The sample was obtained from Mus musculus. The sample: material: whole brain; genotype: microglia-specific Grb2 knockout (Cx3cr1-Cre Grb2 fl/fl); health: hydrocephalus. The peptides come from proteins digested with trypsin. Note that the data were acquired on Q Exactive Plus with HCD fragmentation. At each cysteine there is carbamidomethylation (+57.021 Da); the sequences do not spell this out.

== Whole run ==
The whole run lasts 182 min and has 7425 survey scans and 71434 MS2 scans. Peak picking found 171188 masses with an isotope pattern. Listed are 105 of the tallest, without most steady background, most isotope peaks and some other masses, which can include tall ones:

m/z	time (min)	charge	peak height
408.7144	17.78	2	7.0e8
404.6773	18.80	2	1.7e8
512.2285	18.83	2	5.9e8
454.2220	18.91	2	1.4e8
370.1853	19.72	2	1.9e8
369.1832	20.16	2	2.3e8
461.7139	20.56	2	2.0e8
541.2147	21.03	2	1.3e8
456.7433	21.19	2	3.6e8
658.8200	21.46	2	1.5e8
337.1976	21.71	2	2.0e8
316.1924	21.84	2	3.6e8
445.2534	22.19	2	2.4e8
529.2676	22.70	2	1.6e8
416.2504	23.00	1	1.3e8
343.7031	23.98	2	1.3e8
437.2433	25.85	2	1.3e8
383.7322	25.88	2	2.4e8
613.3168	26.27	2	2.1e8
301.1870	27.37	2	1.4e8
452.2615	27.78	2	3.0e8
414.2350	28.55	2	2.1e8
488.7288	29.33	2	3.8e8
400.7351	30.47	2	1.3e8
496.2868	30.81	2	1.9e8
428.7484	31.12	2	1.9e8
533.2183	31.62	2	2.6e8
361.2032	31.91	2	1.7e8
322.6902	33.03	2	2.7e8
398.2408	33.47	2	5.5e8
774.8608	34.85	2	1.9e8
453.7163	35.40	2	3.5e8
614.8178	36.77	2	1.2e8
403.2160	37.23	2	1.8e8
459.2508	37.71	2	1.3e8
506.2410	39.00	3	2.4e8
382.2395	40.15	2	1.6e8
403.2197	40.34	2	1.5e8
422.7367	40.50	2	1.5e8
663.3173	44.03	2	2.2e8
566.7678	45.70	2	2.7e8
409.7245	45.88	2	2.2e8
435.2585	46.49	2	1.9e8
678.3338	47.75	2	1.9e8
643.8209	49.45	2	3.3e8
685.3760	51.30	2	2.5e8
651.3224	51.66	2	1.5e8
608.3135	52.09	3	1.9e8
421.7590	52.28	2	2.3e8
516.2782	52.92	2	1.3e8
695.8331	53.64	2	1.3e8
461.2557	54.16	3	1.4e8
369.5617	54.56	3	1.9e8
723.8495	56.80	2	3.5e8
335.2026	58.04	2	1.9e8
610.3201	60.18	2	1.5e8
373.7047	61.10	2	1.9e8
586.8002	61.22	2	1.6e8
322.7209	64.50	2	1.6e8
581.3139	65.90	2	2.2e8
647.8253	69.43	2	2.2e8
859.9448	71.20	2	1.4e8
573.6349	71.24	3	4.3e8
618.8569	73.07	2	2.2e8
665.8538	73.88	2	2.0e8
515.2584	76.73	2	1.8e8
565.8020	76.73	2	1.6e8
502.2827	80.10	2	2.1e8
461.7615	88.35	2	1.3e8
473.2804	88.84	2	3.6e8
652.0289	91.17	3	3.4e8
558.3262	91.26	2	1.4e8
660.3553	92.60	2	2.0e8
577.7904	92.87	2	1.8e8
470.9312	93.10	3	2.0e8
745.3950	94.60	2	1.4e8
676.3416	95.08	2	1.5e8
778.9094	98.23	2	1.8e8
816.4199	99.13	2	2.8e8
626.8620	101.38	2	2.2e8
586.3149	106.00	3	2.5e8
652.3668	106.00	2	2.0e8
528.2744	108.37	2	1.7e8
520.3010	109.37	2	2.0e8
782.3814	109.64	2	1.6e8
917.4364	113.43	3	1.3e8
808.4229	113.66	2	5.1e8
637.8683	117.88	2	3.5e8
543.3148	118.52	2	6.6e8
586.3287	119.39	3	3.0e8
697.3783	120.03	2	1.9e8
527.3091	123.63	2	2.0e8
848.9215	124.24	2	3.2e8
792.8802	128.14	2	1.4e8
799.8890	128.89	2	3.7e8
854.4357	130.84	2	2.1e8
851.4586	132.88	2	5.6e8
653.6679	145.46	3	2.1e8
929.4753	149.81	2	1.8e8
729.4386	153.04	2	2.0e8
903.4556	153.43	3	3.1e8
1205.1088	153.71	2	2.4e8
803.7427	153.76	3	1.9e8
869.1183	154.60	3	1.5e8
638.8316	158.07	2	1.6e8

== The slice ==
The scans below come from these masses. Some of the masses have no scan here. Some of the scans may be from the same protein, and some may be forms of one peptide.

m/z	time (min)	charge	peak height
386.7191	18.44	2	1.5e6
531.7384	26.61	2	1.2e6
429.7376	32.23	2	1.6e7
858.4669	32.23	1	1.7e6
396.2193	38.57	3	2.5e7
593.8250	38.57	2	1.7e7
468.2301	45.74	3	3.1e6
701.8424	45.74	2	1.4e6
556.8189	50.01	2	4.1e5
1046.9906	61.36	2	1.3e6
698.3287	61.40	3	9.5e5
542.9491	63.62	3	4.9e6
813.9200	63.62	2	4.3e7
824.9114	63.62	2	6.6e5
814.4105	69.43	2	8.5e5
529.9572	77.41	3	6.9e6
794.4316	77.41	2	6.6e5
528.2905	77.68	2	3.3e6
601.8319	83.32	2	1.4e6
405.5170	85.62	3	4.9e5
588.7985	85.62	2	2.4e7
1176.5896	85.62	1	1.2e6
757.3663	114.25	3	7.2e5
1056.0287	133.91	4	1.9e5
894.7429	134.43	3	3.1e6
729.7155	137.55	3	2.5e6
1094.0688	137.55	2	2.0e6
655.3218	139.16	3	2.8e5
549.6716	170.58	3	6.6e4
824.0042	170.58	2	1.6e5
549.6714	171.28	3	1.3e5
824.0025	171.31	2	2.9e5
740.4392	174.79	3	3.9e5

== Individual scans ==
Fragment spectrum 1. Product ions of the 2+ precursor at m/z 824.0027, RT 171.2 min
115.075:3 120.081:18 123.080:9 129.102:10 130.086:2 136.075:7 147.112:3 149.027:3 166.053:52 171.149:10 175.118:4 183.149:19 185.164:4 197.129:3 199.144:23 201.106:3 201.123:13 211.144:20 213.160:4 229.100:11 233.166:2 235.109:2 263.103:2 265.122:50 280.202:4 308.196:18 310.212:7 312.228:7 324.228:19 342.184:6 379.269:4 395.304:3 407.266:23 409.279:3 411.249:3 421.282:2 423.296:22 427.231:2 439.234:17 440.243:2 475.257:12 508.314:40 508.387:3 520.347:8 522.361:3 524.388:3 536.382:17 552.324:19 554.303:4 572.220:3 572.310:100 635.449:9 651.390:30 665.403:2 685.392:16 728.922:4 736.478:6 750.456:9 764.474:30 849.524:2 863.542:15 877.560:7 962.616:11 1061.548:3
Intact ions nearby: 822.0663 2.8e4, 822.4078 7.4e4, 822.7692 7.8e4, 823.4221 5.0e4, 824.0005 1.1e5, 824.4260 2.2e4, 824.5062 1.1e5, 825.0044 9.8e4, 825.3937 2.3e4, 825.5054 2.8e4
First choice: VVLPMPILVLPPIVM(ox)
Chance of being right: 99%
Could also be: -
Source protein: Sideroflexin-5 (Sfxn5, Q925N0)
Peak labels:
166.053,y1
171.149,a2
199.144,b2
201.123,y2-CH4SO
265.122,y2
308.196,LPP internal
310.212,VLP internal
312.228,b3
324.228,PIL internal
342.184,LPM internal
407.266,VLPP internal
409.279,b4
421.282,LPPI internal
423.296,PILV internal
439.234,LPMP internal
475.257,y4
508.314,y5-CH4SO
536.382,PILVL internal
552.324,PMPIL internal
572.310,y5
651.390,PMPILV internal
685.392,y6
750.456,b7
863.542,b8
962.616,b9

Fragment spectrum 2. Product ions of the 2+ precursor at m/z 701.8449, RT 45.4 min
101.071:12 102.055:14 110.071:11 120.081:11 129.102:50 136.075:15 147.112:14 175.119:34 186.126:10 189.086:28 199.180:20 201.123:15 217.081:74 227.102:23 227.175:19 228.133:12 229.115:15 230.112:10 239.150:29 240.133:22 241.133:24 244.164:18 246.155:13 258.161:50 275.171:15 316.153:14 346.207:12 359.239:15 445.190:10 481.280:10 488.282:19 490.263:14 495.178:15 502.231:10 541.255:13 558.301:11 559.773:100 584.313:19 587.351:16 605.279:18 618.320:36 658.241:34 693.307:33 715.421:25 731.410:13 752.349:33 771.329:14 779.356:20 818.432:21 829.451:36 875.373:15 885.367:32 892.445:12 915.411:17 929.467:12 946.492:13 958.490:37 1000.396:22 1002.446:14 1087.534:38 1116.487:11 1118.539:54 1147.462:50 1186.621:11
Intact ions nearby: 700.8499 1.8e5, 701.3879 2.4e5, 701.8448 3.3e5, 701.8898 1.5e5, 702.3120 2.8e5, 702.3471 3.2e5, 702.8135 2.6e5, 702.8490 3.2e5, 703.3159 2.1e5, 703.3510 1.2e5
First choice: SEVEENGAVEIAR
Chance of being right: 99%
Could also be: -
Source protein: cAMP-dependent protein kinase type II-beta regulatory subunit (Prkar2b, P31324)
Peak labels:
102.055,E immonium
175.119,y1
189.086,a2
217.081,b2
228.133,GAV internal
246.155,y2
316.153,b3
359.239,y3
445.190,b4
488.282,y4
587.351,y5
829.451,y8
915.411,b9
958.490,y9
1087.534,y10
Probably mixed in: WVPEITHHCPK [z=2] - y1 147.112, y2 244.164, y4 541.255, y6 779.356, y7 892.445, y9 1118.539

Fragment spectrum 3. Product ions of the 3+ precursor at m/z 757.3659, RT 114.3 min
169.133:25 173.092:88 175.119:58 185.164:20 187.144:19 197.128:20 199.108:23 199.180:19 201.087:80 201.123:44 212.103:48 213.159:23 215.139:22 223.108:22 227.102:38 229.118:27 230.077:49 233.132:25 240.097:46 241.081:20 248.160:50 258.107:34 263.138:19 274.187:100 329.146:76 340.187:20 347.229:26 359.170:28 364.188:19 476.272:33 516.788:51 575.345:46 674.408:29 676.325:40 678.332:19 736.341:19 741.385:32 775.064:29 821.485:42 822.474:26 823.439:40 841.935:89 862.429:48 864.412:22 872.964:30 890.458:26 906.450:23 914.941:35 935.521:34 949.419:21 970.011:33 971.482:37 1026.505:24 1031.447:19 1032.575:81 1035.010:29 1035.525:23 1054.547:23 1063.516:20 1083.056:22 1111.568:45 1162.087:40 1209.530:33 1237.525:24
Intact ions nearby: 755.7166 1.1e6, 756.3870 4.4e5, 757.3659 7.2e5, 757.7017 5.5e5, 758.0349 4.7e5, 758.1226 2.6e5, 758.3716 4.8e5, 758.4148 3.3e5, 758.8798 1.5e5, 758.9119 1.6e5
First choice: NDVITVQTPAFAESVTEGDVR + a sodium ion in place of a proton (+21.982 Da) (site open)
Chance of being right: 40%
Could also be: -
Source protein: Dihydrolipoyllysine-residue succinyltransferase component of 2-oxoglutarate dehydrogenase complex, mitochondrial (Dlst, Q9D2G2), if the peptide is right
Peak labels:
175.119,y1
230.077,b2
274.187,y2
329.146,b3
676.325,y6
862.429,y8
864.412,y16++
914.941,y17++
971.482,y18++

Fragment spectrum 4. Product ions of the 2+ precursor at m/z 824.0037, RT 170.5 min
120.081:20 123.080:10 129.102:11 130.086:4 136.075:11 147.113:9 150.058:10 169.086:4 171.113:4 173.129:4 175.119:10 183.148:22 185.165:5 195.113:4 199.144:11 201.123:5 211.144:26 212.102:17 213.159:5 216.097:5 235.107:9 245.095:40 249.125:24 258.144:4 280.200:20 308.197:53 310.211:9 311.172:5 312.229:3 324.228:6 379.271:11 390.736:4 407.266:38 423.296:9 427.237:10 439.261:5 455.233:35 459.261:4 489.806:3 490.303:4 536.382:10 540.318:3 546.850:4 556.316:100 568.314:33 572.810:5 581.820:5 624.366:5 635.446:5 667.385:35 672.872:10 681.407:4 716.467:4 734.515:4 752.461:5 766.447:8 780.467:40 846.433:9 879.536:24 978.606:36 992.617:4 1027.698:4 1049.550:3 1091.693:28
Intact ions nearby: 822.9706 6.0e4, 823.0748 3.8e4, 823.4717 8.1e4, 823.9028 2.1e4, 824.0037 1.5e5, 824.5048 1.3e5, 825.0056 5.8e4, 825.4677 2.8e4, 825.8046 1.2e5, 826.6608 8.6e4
First choice: VVLPM(ox)PILVLPPIVM
Chance of being right: 98%
Could also be: -
Source protein: Sideroflexin-5 (Sfxn5, Q925N0)
Peak labels:
150.058,y1
199.144,b2
249.125,y2
308.197,LPP internal
310.211,VLP internal
312.229,b3
324.228,PIL internal
407.266,VLPP internal
423.296,PILV internal
455.233,LPM(ox)P internal
459.261,y4
536.382,PILVL internal
556.316,b5
568.314,PM(ox)PIL internal
667.385,PM(ox)PILV internal
766.447,b7
879.536,b8
978.606,b9
1091.693,b10

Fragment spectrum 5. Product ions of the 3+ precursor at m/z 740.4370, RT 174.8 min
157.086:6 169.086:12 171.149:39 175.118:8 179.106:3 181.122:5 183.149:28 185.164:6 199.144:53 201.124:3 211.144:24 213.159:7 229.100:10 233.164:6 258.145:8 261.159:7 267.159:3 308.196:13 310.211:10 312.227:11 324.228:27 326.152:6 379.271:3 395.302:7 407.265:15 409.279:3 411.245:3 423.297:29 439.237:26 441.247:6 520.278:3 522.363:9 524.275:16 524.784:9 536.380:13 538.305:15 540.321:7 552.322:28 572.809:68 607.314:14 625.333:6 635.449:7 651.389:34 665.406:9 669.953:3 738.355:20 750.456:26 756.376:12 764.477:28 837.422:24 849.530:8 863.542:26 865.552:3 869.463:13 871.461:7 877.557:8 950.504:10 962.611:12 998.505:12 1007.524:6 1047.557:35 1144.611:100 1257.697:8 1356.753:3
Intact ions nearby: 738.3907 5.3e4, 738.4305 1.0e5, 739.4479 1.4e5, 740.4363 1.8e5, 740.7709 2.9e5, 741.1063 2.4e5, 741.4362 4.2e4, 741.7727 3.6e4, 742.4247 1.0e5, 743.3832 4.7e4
Compared with scan 1, this peptide measures about 572.30 Da heavier. The peaks in common include that scan's b2, b3, b4, b7, b8 and b9. Shifted by that mass: that scan's y1 to 738.355 (y6 here), y2 to 837.422 (y7 here), y4 to 1047.557 (y9 here), y5 to 1144.611 (y10 here), y6 to 1257.697 (y11 here).
First choice: VVLPMPILVLPPIVMSMLEK
Chance of being right: 99%
Could also be: -
Source protein: Sideroflexin-5 (Sfxn5, Q925N0)
Peak labels:
171.149,a2
183.149,LP-CO internal
185.164,VL-CO internal
199.144,b2
211.144,LP internal
213.159,VL internal
229.100,PM internal
258.145,y2-H2O
308.196,LPP internal
310.211,VLP internal
312.227,b3
324.228,PIL internal
326.152,PMP internal
407.265,VLPP internal
409.279,b4
423.297,PILV internal
439.237,LPMP internal
520.278,y4
524.275,y9++
536.380,PILVL internal
538.305,PPIVM internal
540.321,b5
552.322,PMPIL internal
572.809,y10++
607.314,y5
625.333,PPIVMS internal
651.389,PMPILV internal
738.355,y6
750.456,b7
837.422,y7
863.542,b8
950.504,y8
962.611,b9
1047.557,y9
1144.611,y10
1257.697,y11
1356.753,y12

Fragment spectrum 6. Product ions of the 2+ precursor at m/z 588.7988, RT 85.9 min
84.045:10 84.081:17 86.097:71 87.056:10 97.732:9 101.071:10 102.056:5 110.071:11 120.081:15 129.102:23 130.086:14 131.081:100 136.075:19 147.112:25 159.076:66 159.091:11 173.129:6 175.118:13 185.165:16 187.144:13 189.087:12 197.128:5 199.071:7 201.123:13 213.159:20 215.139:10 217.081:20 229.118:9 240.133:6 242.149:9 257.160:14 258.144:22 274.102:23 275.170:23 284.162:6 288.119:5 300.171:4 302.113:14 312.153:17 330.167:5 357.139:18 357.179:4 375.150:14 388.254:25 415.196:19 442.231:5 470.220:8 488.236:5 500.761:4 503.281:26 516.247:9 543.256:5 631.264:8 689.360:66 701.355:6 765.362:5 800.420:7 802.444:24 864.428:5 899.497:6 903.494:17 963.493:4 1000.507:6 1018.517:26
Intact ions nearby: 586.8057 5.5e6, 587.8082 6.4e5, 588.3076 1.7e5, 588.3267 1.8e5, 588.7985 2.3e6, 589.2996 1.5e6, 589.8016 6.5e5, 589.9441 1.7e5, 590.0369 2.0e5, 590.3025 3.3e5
First choice: SADTLWDIQK
Chance of being right: 99%
Could also be: -
Source protein: L-lactate dehydrogenase B chain (Ldhb, P16125)
Peak labels:
84.045,Q-NH3 immonium
84.081,K-NH3 immonium
86.097,L/I immonium
101.071,Q immonium
129.102,y1-H2O
130.086,y1-NH3
131.081,a2
147.112,y1
159.076,b2
159.091,W immonium
187.144,TL-CO internal
189.087,DT-CO internal
197.128,TL-H2O internal
199.071,DT-H2O internal
201.123,DI-CO internal
215.139,TL internal
217.081,DT internal
229.118,DI internal
242.149,IQ internal
257.160,y2-H2O
258.144,y2-NH3
274.102,b3
275.170,y2
288.119,ADT internal
300.171,LW internal
302.113,WD internal
312.153,DTL-H2O internal
330.167,DTL internal
357.139,b4-H2O
357.179,DIQ internal
375.150,b4
388.254,y3
415.196,LWD internal
470.220,b5-H2O
488.236,b5
500.761,y8-H2O++
503.281,y4
516.247,DTLW internal
543.256,WDIQ internal
689.360,y5
802.444,y6
903.494,y7
1000.507,y8-H2O
1018.517,y8

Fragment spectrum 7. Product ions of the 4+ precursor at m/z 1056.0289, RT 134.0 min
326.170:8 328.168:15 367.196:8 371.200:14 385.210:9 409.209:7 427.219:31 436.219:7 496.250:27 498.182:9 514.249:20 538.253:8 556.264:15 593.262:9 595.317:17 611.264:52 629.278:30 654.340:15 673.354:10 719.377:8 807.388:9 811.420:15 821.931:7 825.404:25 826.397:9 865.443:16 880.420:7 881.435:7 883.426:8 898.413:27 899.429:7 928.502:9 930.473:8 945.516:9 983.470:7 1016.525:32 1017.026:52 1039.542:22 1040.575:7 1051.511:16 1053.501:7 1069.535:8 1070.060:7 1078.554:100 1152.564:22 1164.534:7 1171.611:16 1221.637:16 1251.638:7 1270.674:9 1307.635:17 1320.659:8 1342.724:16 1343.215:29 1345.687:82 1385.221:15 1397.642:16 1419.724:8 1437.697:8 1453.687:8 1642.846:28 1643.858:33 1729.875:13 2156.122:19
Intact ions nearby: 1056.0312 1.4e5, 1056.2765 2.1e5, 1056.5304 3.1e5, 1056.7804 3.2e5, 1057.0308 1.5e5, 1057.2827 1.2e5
First choice: DEPSSLPATPEVTEPMVVSVPSLESPSLPESSPNHILHSK
Chance of being right: 90%
Could also be: -
Source protein: Capping protein inhibiting regulator of actin like (Cracdl, E9Q3M9)
Peak labels:
326.170,PEV internal
328.168,PMV internal
367.196,PATP internal
371.200,y3
385.210,PSSL internal
427.219,TPEV internal
498.182,b5-H2O
514.249,PSLES internal
556.264,PEVTE internal
611.264,b6-H2O
629.278,b6
673.354,y12++
719.377,y20+++
821.931,y15++
865.443,y16++
880.420,b9-H2O
898.413,b9
928.502,y8-NH3
945.516,y8
1051.511,precursor-H2O++++
1069.535,y20-H2O++
1070.060,y20-NH3++
1078.554,y20++
1171.611,y22++
1270.674,y24++
1345.687,y12
1453.687,b14
1642.846,y15
1643.858,y15 isotope
1729.875,y16
2156.122,y20

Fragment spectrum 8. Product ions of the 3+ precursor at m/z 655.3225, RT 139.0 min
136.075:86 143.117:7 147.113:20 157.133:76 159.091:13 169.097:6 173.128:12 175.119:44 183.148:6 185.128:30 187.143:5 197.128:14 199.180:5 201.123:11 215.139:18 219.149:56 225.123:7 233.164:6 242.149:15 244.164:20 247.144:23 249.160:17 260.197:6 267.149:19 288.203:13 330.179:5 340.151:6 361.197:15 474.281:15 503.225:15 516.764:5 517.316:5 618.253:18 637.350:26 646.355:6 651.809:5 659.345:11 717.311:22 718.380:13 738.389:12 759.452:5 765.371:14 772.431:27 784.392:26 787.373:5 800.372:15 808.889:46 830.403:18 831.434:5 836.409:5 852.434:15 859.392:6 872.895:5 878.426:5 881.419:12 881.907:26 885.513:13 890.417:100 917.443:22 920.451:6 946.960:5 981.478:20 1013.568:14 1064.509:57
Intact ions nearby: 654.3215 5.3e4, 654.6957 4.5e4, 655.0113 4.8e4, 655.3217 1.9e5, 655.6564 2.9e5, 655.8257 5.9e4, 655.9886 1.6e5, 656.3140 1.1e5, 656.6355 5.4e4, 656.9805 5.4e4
First choice: ALYSNILGEENTYLWR with a sodium ion in place of a proton (+21.982 Da) (unlocalised)
Chance of being right: 90%
Could also be: -
Source protein: Solute carrier family 25 member 3 (Slc25a3, Q8VEM8)
Peak labels:
136.075,Y immonium
157.133,a2
159.091,W immonium
175.119,y1
185.128,b2
330.179,b3-H2O
361.197,y2
474.281,y3
637.350,y4
651.809,y10++
738.389,y5
765.371,y12++
800.372,y13-NH3++
808.889,y13++
852.434,y6
881.419,y14-H2O++
881.907,y14-NH3++
890.417,y14++
946.960,y15++
981.478,y7

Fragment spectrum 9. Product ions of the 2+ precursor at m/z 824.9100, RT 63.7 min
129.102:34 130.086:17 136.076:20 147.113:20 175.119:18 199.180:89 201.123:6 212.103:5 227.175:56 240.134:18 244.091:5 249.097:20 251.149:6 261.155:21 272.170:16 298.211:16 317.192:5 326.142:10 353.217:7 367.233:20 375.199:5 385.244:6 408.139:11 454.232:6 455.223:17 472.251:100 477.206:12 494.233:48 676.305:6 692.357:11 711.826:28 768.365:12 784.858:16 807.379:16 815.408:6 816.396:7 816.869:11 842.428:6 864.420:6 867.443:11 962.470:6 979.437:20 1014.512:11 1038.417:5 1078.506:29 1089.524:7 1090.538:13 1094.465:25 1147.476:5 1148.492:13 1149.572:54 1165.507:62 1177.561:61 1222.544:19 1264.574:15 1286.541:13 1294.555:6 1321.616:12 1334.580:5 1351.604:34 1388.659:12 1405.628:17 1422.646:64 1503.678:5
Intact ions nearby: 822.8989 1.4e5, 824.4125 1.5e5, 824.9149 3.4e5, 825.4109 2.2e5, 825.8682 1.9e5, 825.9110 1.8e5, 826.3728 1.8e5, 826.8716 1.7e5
First choice: LIASVADDEAAVPNNK with a sodium ion in place of a proton (+21.982 Da) (unlocalised)
Chance of being right: 90%
Could also be: -
Source protein: L-lactate dehydrogenase B chain (Ldhb, P16125)
Peak labels:
129.102,y1-H2O
130.086,y1-NH3
147.113,y1
199.180,a2
212.103,PN internal
227.175,b2
261.155,y2
298.211,b3
326.142,PNN internal
367.233,b4-H2O
375.199,y3
385.244,b4
455.223,y4-NH3
472.251,y4
676.305,y13++
711.826,y14++
768.365,y15++
807.379,b8
816.396,precursor-NH3++
842.428,y8
979.437,y9
1078.506,b11
1094.465,y10
1148.492,y11-NH3
1149.572,a12
1165.507,y11
1177.561,b12
1264.574,y12
1334.580,y13-NH3
1351.604,y13
1388.659,b14
1405.628,y14-NH3
1422.646,y14

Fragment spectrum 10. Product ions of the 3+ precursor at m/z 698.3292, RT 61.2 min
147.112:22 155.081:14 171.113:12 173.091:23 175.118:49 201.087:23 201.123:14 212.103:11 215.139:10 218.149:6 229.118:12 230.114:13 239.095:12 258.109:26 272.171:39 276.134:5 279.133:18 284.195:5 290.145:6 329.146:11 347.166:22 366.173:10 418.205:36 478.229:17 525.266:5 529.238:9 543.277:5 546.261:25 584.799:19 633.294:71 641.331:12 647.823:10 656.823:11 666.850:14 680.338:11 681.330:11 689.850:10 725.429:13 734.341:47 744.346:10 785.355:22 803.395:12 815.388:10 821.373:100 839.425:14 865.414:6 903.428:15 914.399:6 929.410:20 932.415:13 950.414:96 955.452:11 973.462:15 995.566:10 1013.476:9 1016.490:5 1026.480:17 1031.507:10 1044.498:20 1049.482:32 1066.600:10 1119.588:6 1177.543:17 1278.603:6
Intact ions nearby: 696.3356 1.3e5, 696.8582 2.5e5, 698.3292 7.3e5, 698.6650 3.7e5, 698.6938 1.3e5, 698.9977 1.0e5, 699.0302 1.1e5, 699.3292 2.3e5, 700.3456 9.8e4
First choice: AEGATLSNATGAVESTSQAGDR
Chance of being right: 99%
Could also be: -
Source protein: Protein kinase C and casein kinase substrate in neurons protein 1 (Pacsin1, Q61644)
Peak labels:
171.113,AV internal
173.091,a2
175.118,y1
201.087,b2
201.123,LS internal
215.139,TL internal
229.118,VE internal
230.114,a3
258.109,b3
290.145,y2
329.146,b4
347.166,y3
418.205,y4
525.266,b6-H2O
529.238,y5-NH3
543.277,b6
546.261,y5
633.294,y6
734.341,y7
744.346,b8
815.388,b9
821.373,y8
932.415,y9-H2O
950.414,y9
955.452,b11-H2O
973.462,b11
1026.480,b12-H2O
1044.498,b12
1049.482,y10
1177.543,y12
1278.603,y13

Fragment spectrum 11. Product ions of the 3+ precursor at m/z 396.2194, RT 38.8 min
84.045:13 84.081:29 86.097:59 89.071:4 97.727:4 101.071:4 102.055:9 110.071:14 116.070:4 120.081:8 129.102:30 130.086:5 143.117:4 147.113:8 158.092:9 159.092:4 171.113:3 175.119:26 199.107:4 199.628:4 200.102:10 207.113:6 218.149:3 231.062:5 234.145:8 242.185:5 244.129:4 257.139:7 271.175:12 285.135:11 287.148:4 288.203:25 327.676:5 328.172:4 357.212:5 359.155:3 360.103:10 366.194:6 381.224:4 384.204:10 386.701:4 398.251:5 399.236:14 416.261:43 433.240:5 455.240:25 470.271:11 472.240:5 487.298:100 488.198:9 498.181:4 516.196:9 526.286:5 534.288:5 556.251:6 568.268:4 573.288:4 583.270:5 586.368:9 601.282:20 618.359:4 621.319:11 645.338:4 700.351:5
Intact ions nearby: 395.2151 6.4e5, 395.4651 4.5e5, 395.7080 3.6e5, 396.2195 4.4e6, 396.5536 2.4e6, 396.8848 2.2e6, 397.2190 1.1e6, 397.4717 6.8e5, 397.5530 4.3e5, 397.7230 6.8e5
First choice: LKDDEVAQLR
Chance of being right: 98%
Could also be: -
Source protein: L-lactate dehydrogenase B chain (Ldhb, P16125)
Peak labels:
84.045,E-H2O immonium
84.081,K-NH3 immonium
86.097,L/I immonium
101.071,Q immonium
102.055,E immonium
143.117,VA-CO internal
158.092,y1-NH3
171.113,VA internal
175.119,y1
200.102,AQ internal
231.062,DD internal
242.185,b2
244.129,KD internal
271.175,y2-NH3
288.203,y2
357.212,b3
359.155,KDD internal
360.103,DDE internal
398.251,y3-H2O
399.236,y3-NH3
416.261,y3
470.271,y4-NH3
472.240,b4
487.298,y4
488.198,KDDE internal
573.288,a5
583.270,b5-H2O
586.368,y5
601.282,b5
700.351,b6

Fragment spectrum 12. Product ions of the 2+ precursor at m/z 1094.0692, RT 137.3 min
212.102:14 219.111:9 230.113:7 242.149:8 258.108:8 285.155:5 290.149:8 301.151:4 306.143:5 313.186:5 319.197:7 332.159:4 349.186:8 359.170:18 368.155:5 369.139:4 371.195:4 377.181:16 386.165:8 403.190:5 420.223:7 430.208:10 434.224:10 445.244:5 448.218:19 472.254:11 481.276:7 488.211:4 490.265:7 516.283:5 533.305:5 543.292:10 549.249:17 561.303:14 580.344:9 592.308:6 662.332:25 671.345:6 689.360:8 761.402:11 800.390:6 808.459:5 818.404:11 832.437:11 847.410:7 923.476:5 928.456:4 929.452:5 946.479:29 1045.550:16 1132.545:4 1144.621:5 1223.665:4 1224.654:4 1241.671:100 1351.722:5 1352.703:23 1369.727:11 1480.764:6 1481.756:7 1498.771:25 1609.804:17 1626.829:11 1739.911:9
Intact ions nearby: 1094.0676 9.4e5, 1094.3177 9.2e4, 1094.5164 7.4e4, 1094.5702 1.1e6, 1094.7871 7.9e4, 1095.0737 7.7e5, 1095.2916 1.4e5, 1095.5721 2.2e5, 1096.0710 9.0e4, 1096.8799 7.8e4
First choice: ASAFALQEQPVVNAVIDDATK
Chance of being right: 99%
Could also be: -
Source protein: Dihydrolipoyllysine-residue succinyltransferase component of 2-oxoglutarate dehydrogenase complex, mitochondrial (Dlst, Q9D2G2)
Peak labels:
212.102,b3-H2O
219.111,AF internal
230.113,b3
242.149,LQ internal
258.108,QE internal
285.155,VNA internal
290.149,AFA internal
306.143,SAF internal
313.186,ALQ internal
319.197,y3
349.186,a4
359.170,b4-H2O
368.155,QEQ-H2O internal
371.195,LQE internal
377.181,b4
386.165,QEQ internal
420.223,a5
430.208,b5-H2O
434.224,y4
448.218,b5
481.276,PVVNA internal
533.305,a6
543.292,b6-H2O
549.249,y5
561.303,b6
580.344,PVVNAV internal
662.332,y6
671.345,b7-H2O
689.360,b7
761.402,y7
800.390,b8-H2O
818.404,b8
832.437,y8
928.456,b9-H2O
1045.550,y10
1144.621,y11
1224.654,y12-NH3
1351.722,y13-H2O
1352.703,y13-NH3
1369.727,y13
1480.764,y14-H2O
1481.756,y14-NH3
1498.771,y14
1609.804,y15-NH3
1626.829,y15
1739.911,y16

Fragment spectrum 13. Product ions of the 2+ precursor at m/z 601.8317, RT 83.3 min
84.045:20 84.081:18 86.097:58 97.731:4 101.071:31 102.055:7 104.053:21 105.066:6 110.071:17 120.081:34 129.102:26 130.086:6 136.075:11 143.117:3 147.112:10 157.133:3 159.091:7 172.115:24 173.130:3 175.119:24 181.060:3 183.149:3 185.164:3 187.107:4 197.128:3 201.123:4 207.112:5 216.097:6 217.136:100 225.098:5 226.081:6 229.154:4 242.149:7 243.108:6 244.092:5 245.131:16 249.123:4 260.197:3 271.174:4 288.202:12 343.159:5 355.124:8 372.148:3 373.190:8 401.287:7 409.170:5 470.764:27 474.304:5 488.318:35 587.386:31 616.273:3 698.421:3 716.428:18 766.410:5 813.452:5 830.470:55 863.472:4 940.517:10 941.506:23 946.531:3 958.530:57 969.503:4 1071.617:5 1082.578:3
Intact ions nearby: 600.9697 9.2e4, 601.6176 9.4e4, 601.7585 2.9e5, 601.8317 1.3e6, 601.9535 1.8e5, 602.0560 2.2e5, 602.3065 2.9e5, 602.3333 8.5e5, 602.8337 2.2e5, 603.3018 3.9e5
First choice: MLQNLVSEIR
Chance of being right: 99%
Could also be: -
Source protein: Olfactory receptor (Or10al2, Q7TRJ6)
Peak labels:
84.045,E-H2O immonium
86.097,L/I immonium
101.071,Q immonium
102.055,E immonium
104.053,M immonium
175.119,y1
187.107,VS internal
217.136,a2
242.149,LQ internal
243.108,QN internal
245.131,b2
271.174,y2-NH3
288.202,y2
373.190,b3
470.764,y8-H2O++
698.421,y6-H2O
716.428,y6
813.452,y7-NH3
830.470,y7
940.517,y8-H2O
941.506,y8-NH3
958.530,y8
1071.617,y9

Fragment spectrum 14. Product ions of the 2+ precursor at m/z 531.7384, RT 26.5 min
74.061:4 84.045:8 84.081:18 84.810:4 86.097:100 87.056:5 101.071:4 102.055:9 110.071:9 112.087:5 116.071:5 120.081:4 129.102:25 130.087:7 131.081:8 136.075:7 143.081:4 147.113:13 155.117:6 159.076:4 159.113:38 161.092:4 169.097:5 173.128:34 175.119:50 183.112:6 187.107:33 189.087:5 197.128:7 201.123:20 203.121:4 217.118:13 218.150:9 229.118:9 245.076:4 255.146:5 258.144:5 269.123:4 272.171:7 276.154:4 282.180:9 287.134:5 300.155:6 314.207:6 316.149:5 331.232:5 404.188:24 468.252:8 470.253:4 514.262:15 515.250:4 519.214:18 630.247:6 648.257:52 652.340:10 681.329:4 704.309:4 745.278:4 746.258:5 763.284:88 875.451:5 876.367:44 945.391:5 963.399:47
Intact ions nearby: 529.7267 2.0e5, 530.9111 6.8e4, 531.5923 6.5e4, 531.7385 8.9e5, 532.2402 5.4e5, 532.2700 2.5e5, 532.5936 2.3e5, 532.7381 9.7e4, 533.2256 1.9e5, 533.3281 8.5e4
First choice: VSLDEDNDR
Chance of being right: 99%
Could also be: -
Source protein: Seizure 6-like protein 2 (Sez6l2, Q4V9Z5)
Peak labels:
84.045,E-H2O immonium
86.097,L/I immonium
87.056,N immonium
102.055,E immonium
112.087,R-NH3 immonium
159.113,a2
169.097,b2-H2O
173.128,SL-CO internal
175.119,y1
183.112,SL-H2O internal
187.107,b2
201.123,SL internal
229.118,LD internal
245.076,DE internal
282.180,b3-H2O
316.149,SLD internal
404.188,y3
519.214,y4
630.247,y5-H2O
648.257,y5
745.278,y6-H2O
746.258,y6-NH3
763.284,y6
876.367,y7
945.391,y8-H2O
963.399,y8

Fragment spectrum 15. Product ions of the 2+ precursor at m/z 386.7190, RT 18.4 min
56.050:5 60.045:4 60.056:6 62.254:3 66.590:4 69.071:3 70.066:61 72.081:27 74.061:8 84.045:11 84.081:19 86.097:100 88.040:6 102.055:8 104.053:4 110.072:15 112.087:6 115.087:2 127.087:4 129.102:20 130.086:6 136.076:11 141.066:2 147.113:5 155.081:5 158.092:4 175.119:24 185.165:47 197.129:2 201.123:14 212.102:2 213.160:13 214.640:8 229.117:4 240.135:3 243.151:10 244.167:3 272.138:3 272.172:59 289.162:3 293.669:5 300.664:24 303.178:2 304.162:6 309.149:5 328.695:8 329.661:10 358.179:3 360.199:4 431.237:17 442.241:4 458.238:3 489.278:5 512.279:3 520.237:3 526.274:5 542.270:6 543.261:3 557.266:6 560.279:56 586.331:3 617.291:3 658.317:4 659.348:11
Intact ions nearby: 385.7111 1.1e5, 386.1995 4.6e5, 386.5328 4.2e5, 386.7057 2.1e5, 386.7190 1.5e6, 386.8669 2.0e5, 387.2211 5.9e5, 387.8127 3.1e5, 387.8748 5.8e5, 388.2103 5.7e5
First choice: IVEAANR
Chance of being right: 99%
Could also be: -
Source protein: NADH dehydrogenase [ubiquinone] 1 alpha subcomplex assembly factor 2 (Ndufaf2, Q59J78)
Peak labels:
72.081,V immonium
84.045,E-H2O immonium
86.097,L/I immonium
102.055,E immonium
112.087,R-NH3 immonium
158.092,y1-NH3
175.119,y1
185.165,a2
201.123,VE-CO internal
213.160,b2
229.117,VE internal
272.138,y2-NH3
289.162,y2
360.199,y3
431.237,y4
542.270,y5-H2O
560.279,y5
659.348,y6

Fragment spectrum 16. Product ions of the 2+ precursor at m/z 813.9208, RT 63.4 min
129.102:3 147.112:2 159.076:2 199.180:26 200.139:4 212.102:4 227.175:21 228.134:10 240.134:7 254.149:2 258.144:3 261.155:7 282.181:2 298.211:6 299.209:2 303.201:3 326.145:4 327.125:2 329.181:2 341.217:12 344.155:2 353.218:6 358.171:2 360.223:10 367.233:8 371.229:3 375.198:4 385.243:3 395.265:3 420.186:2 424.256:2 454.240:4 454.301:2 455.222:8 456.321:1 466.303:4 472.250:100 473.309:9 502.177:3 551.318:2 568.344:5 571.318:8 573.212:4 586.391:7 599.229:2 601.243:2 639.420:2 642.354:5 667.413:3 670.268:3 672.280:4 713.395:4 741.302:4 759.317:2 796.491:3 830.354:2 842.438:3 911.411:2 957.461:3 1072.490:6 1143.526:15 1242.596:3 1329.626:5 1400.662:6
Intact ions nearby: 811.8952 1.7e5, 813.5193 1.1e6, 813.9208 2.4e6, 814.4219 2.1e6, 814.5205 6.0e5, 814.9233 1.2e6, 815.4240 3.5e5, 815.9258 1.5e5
Against scan 9, this peptide measures about 21.98 Da lighter. Recurring here: that scan's b2, b3, b4, y1, y2, y3, y4 and y8. Shifted by that mass: that scan's y9 to 957.461, y10 to 1072.490, y11 to 1143.526, y12 to 1242.596, y13 to 1329.626.
First choice: LIASVADDEAAVPNNK
Chance of being right: 99%
Could also be: -
Source protein: L-lactate dehydrogenase B chain (Ldhb, P16125)
Peak labels:
129.102,y1-H2O
147.112,y1
159.076,AS internal
199.180,a2
212.102,PN internal
227.175,b2
240.134,ASV-H2O internal
258.144,ASV internal
261.155,y2
298.211,b3
326.145,PNN internal
329.181,ASVA internal
358.171,y3-NH3
367.233,b4-H2O
371.229,IASV internal
375.198,y3
385.243,b4
454.240,y4-H2O
455.222,y4-NH3
466.303,b5-H2O
472.250,y4
571.318,y5
642.354,y6
713.395,y7
842.438,y8
957.461,y9
1072.490,y10
1143.526,y11
1242.596,y12
1329.626,y13
1400.662,y14

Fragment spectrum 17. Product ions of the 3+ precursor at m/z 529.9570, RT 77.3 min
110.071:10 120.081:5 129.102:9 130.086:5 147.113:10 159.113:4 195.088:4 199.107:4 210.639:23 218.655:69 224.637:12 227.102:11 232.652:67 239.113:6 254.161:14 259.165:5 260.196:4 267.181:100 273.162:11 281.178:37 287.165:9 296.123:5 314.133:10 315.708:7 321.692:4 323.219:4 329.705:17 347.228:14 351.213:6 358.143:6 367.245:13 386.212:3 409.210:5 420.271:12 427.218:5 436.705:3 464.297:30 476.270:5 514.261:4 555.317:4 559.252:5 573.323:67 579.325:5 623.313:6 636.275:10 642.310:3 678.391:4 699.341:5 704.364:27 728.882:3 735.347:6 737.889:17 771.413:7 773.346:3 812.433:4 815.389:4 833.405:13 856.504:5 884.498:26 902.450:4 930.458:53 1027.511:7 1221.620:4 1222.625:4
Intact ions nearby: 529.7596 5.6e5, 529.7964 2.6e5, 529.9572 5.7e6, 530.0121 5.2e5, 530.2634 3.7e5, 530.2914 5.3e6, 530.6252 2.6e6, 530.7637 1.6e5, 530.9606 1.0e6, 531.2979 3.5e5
First choice: LPRPPPPEMPESLK
Chance of being right: 99%
Could also be: -
Source protein: Solute carrier family 25 member 3 (Slc25a3, Q8VEM8)
Peak labels:
129.102,y1-H2O
130.086,y1-NH3
147.113,y1
199.107,PE-CO internal
227.102,PE internal
232.652,b4++
254.161,PR internal
260.196,y2
281.178,b5++
287.165,y5++
296.123,PES-H2O internal
314.133,PES internal
329.705,b6++
347.228,y3
351.213,PRP internal
358.143,PEM internal
367.245,b3
427.218,PESL internal
464.297,b4
476.270,y4
514.261,y9++
555.317,y5-H2O
573.323,y5
704.364,y6
728.882,y13-H2O++
737.889,y13++
815.389,y7-H2O
833.405,y7
856.504,a8
884.498,b8
930.458,y8
1027.511,y9
1221.620,y11
1222.625,y11 isotope

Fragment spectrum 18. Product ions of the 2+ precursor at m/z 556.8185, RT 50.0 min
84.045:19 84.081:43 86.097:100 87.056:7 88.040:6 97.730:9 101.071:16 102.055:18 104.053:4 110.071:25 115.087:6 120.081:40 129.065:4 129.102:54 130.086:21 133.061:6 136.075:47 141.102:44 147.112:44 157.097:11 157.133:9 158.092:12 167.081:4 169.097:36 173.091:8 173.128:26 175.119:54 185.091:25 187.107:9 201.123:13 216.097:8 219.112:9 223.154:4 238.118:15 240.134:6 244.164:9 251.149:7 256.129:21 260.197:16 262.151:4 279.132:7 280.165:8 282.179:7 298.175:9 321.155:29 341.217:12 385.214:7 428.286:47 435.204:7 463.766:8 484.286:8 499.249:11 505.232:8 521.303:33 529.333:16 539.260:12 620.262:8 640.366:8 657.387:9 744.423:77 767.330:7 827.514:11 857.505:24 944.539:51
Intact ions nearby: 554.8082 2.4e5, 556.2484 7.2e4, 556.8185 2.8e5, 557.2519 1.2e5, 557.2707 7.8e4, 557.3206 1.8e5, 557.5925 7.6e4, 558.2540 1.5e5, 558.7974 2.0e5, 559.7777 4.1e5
First choice: APSISQTPALK
Chance of being right: 99%
Could also be: -
Source protein: DDHD domain containing 1 (Ddhd1, F8WIJ5)
Peak labels:
84.045,Q-NH3 immonium
84.081,K-NH3 immonium
86.097,L/I immonium
101.071,Q immonium
129.102,y1-H2O
130.086,y1-NH3
141.102,a2
147.112,y1
157.097,PS-CO internal
167.081,PS-H2O internal
169.097,b2
173.128,SI-CO internal
185.091,PS internal
201.123,SI internal
216.097,SQ internal
238.118,b3-H2O
256.129,b3
260.197,y2
280.165,PSI-H2O internal
282.179,PAL internal
298.175,PSI internal
428.286,y4
463.766,y9-H2O++
521.303,y10++
529.333,y5
640.366,y6-NH3
657.387,y6
744.423,y7
857.505,y8
944.539,y9

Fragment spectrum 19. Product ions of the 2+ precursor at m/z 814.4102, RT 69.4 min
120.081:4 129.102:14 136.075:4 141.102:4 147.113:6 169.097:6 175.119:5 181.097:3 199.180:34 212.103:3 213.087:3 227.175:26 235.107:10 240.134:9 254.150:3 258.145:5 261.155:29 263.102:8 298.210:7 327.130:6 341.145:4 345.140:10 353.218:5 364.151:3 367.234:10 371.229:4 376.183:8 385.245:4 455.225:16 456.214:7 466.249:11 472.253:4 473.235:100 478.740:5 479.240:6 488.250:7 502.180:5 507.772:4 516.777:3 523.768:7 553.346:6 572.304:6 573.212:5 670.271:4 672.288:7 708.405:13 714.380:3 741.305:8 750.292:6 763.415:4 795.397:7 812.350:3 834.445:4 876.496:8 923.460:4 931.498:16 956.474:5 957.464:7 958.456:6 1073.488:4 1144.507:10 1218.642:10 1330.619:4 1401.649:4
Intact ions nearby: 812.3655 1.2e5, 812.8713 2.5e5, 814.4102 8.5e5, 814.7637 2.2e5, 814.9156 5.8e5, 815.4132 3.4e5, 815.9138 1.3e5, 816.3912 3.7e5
Relative to scan 16, the neutral mass is about 0.98 Da heavier. Shared peaks include scan 16's b2, b3, b4, y1 and y2. Moved by the same mass: scan 16's y3 to 376.183, y4 to 473.235, y5 to 572.304, y7 to 714.380, y9 to 958.456.
First choice: LIASVADDEAAVPN(deam)NK
Chance of being right: 95%
Could also be: -
Source protein: L-lactate dehydrogenase B chain (Ldhb, P16125)
Peak labels:
129.102,y1-H2O
147.113,y1
199.180,a2
213.087,PN(deam) internal
227.175,b2
240.134,ASV-H2O internal
258.145,ASV internal
261.155,y2
298.210,b3
327.130,PN(deam)N internal
367.234,b4-H2O
371.229,IASV internal
376.183,y3
385.245,b4
455.225,y4-H2O
456.214,y4-NH3
473.235,y4
572.304,y5
714.380,y7
958.456,y9
1144.507,y11
1330.619,y13
1401.649,y14

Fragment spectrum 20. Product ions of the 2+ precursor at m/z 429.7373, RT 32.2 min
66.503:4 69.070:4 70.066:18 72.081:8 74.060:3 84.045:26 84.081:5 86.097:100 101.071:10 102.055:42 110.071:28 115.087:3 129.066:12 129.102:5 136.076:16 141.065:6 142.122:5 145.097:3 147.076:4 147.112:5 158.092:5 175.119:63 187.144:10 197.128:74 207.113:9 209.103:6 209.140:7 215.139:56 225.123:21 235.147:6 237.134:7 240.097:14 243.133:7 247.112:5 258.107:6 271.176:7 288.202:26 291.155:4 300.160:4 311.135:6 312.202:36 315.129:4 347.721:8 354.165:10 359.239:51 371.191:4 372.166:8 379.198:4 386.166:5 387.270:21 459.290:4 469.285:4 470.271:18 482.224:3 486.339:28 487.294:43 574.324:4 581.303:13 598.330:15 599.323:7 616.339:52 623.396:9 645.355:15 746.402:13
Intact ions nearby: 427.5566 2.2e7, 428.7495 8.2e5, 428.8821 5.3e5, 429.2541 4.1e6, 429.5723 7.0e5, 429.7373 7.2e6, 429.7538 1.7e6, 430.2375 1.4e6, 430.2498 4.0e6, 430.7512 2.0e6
First choice: ELEQAIR
Chance of being right: 90%
Could also be: ELEQALR [5%]
I/L variants: identical fragment masses.
Source protein: Protein kinase C and casein kinase substrate in neurons protein 1 (Pacsin1, Q61644) (or a close relative)
Peak labels (top candidate):
84.045,E-H2O immonium
86.097,L/I immonium
101.071,Q immonium
102.055,a1
158.092,y1-NH3
175.119,y1
215.139,a2
225.123,b2-H2O
240.097,EQ-H2O internal
243.133,b2
258.107,EQ internal
271.176,y2-NH3
288.202,y2
300.160,y5-NH3++
354.165,b3-H2O
359.239,y3
371.191,LEQ internal
469.285,y4-H2O
470.271,y4-NH3
482.224,b4-H2O
487.294,y4
598.330,y5-H2O
616.339,y5

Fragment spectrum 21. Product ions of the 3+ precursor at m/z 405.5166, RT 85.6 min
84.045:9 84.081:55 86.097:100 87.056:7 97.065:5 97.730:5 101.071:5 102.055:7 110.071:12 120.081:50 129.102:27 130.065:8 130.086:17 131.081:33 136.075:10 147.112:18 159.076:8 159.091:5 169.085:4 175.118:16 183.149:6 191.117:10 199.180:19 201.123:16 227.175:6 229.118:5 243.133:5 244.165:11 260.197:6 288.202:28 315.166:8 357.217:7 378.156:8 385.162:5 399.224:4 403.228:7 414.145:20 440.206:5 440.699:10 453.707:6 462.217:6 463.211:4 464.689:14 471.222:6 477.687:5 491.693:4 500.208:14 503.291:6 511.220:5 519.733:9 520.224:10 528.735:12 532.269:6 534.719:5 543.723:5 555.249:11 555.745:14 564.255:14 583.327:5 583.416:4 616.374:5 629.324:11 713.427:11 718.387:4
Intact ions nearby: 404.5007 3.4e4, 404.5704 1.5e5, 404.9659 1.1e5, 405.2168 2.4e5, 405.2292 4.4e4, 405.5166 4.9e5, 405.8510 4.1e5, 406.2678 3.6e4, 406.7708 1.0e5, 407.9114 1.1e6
First choice: SADTLWDIQK, carrying a calcium ion in place of two protons (+37.947 Da) at an undetermined site
Chance of being right: 35%
Could also be: -
Source protein: L-lactate dehydrogenase B chain (Ldhb, P16125), if the peptide is right
Peak labels:
84.045,Q-NH3 immonium
84.081,K-NH3 immonium
86.097,L/I immonium
101.071,Q immonium
129.102,y1-H2O
130.086,y1-NH3
131.081,a2
147.112,y1
159.076,b2
159.091,W immonium
462.217,y7-H2O++
471.222,y7++
519.733,y8-H2O++
520.224,y8-NH3++
528.735,y8++
555.249,y9-H2O++
555.745,y9-NH3++
564.255,y9++

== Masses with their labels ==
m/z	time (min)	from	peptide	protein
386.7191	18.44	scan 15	IVEAANR	Ndufaf2
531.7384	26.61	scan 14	VSLDEDNDR	Sez6l2
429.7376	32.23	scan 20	ELEQAIR	Pacsin1 (or a close relative)
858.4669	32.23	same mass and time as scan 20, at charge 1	ELEQAIR	Pacsin1 (or a close relative)
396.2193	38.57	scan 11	LKDDEVAQLR	Ldhb
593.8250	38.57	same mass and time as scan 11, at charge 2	LKDDEVAQLR	Ldhb
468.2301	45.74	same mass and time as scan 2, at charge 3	SEVEENGAVEIAR	Prkar2b
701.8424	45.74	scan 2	SEVEENGAVEIAR	Prkar2b
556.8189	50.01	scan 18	APSISQTPALK	Ddhd1
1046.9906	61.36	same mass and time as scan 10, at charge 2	AEGATLSNATGAVESTSQAGDR	Pacsin1
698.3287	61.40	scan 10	AEGATLSNATGAVESTSQAGDR	Pacsin1
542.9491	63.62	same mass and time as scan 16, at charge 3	LIASVADDEAAVPNNK	Ldhb
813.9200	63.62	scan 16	LIASVADDEAAVPNNK	Ldhb
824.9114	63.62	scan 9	LIASVADDEAAVPNNK + a sodium ion in place of a proton (+21.982 Da) (site open)	Ldhb
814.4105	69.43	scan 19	LIASVADDEAAVPN(deam)NK	Ldhb
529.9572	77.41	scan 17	LPRPPPPEMPESLK	Slc25a3
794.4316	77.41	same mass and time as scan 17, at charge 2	LPRPPPPEMPESLK	Slc25a3
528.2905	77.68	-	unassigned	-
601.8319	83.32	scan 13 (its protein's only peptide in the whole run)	MLQNLVSEIR	Or10al2 (rests on one peptide)
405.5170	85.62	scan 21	SADTLWDIQK with a calcium ion in place of two protons (+37.947 Da) (unlocalised) (only a guess)	Ldhb, if the peptide is right
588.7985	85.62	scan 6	SADTLWDIQK	Ldhb
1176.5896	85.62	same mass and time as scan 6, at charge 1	SADTLWDIQK	Ldhb
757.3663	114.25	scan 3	NDVITVQTPAFAESVTEGDVR with a sodium ion in place of a proton (+21.982 Da) (unlocalised) (only a guess)	Dlst, if the peptide is right
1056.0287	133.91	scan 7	DEPSSLPATPEVTEPMVVSVPSLESPSLPESSPNHILHSK	Cracdl
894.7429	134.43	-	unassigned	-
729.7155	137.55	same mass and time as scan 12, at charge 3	ASAFALQEQPVVNAVIDDATK	Dlst
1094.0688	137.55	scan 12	ASAFALQEQPVVNAVIDDATK	Dlst
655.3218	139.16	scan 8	ALYSNILGEENTYLWR plus a sodium ion in place of a proton (+21.982 Da), site not determined	Slc25a3
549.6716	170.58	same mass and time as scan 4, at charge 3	VVLPM(ox)PILVLPPIVM	Sfxn5
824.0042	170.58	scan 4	VVLPM(ox)PILVLPPIVM	Sfxn5
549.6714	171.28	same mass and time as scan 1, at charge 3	VVLPMPILVLPPIVM(ox)	Sfxn5
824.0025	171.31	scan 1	VVLPMPILVLPPIVM(ox)	Sfxn5
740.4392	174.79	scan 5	VVLPMPILVLPPIVMSMLEK	Sfxn5

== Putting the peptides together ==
- Scans 1, 4 and 5: 2 peptides of Sideroflexin-5 (Sfxn5, Q925N0). These scans cover residues 259-278 of its 342 residues.
- Scans 6, 9, 11, 16 and 19: 3 peptides of L-lactate dehydrogenase B chain (Ldhb, P16125). These scans cover residues 8-23, 309-318 and 320-329 of its 334 residues. Scan 21 may belong here too.
- Scans 8 and 17: 2 peptides of Solute carrier family 25 member 3 (Slc25a3, Q8VEM8). These scans cover residues 141-156 and 337-350 of its 357 residues.
- Scans 10 and 20: 2 peptides of Protein kinase C and casein kinase substrate in neurons protein 1 (Pacsin1, Q61644). These scans cover residues 267-273 and 320-341 of its 441 residues. 1 of the peptides could also come from a close relative.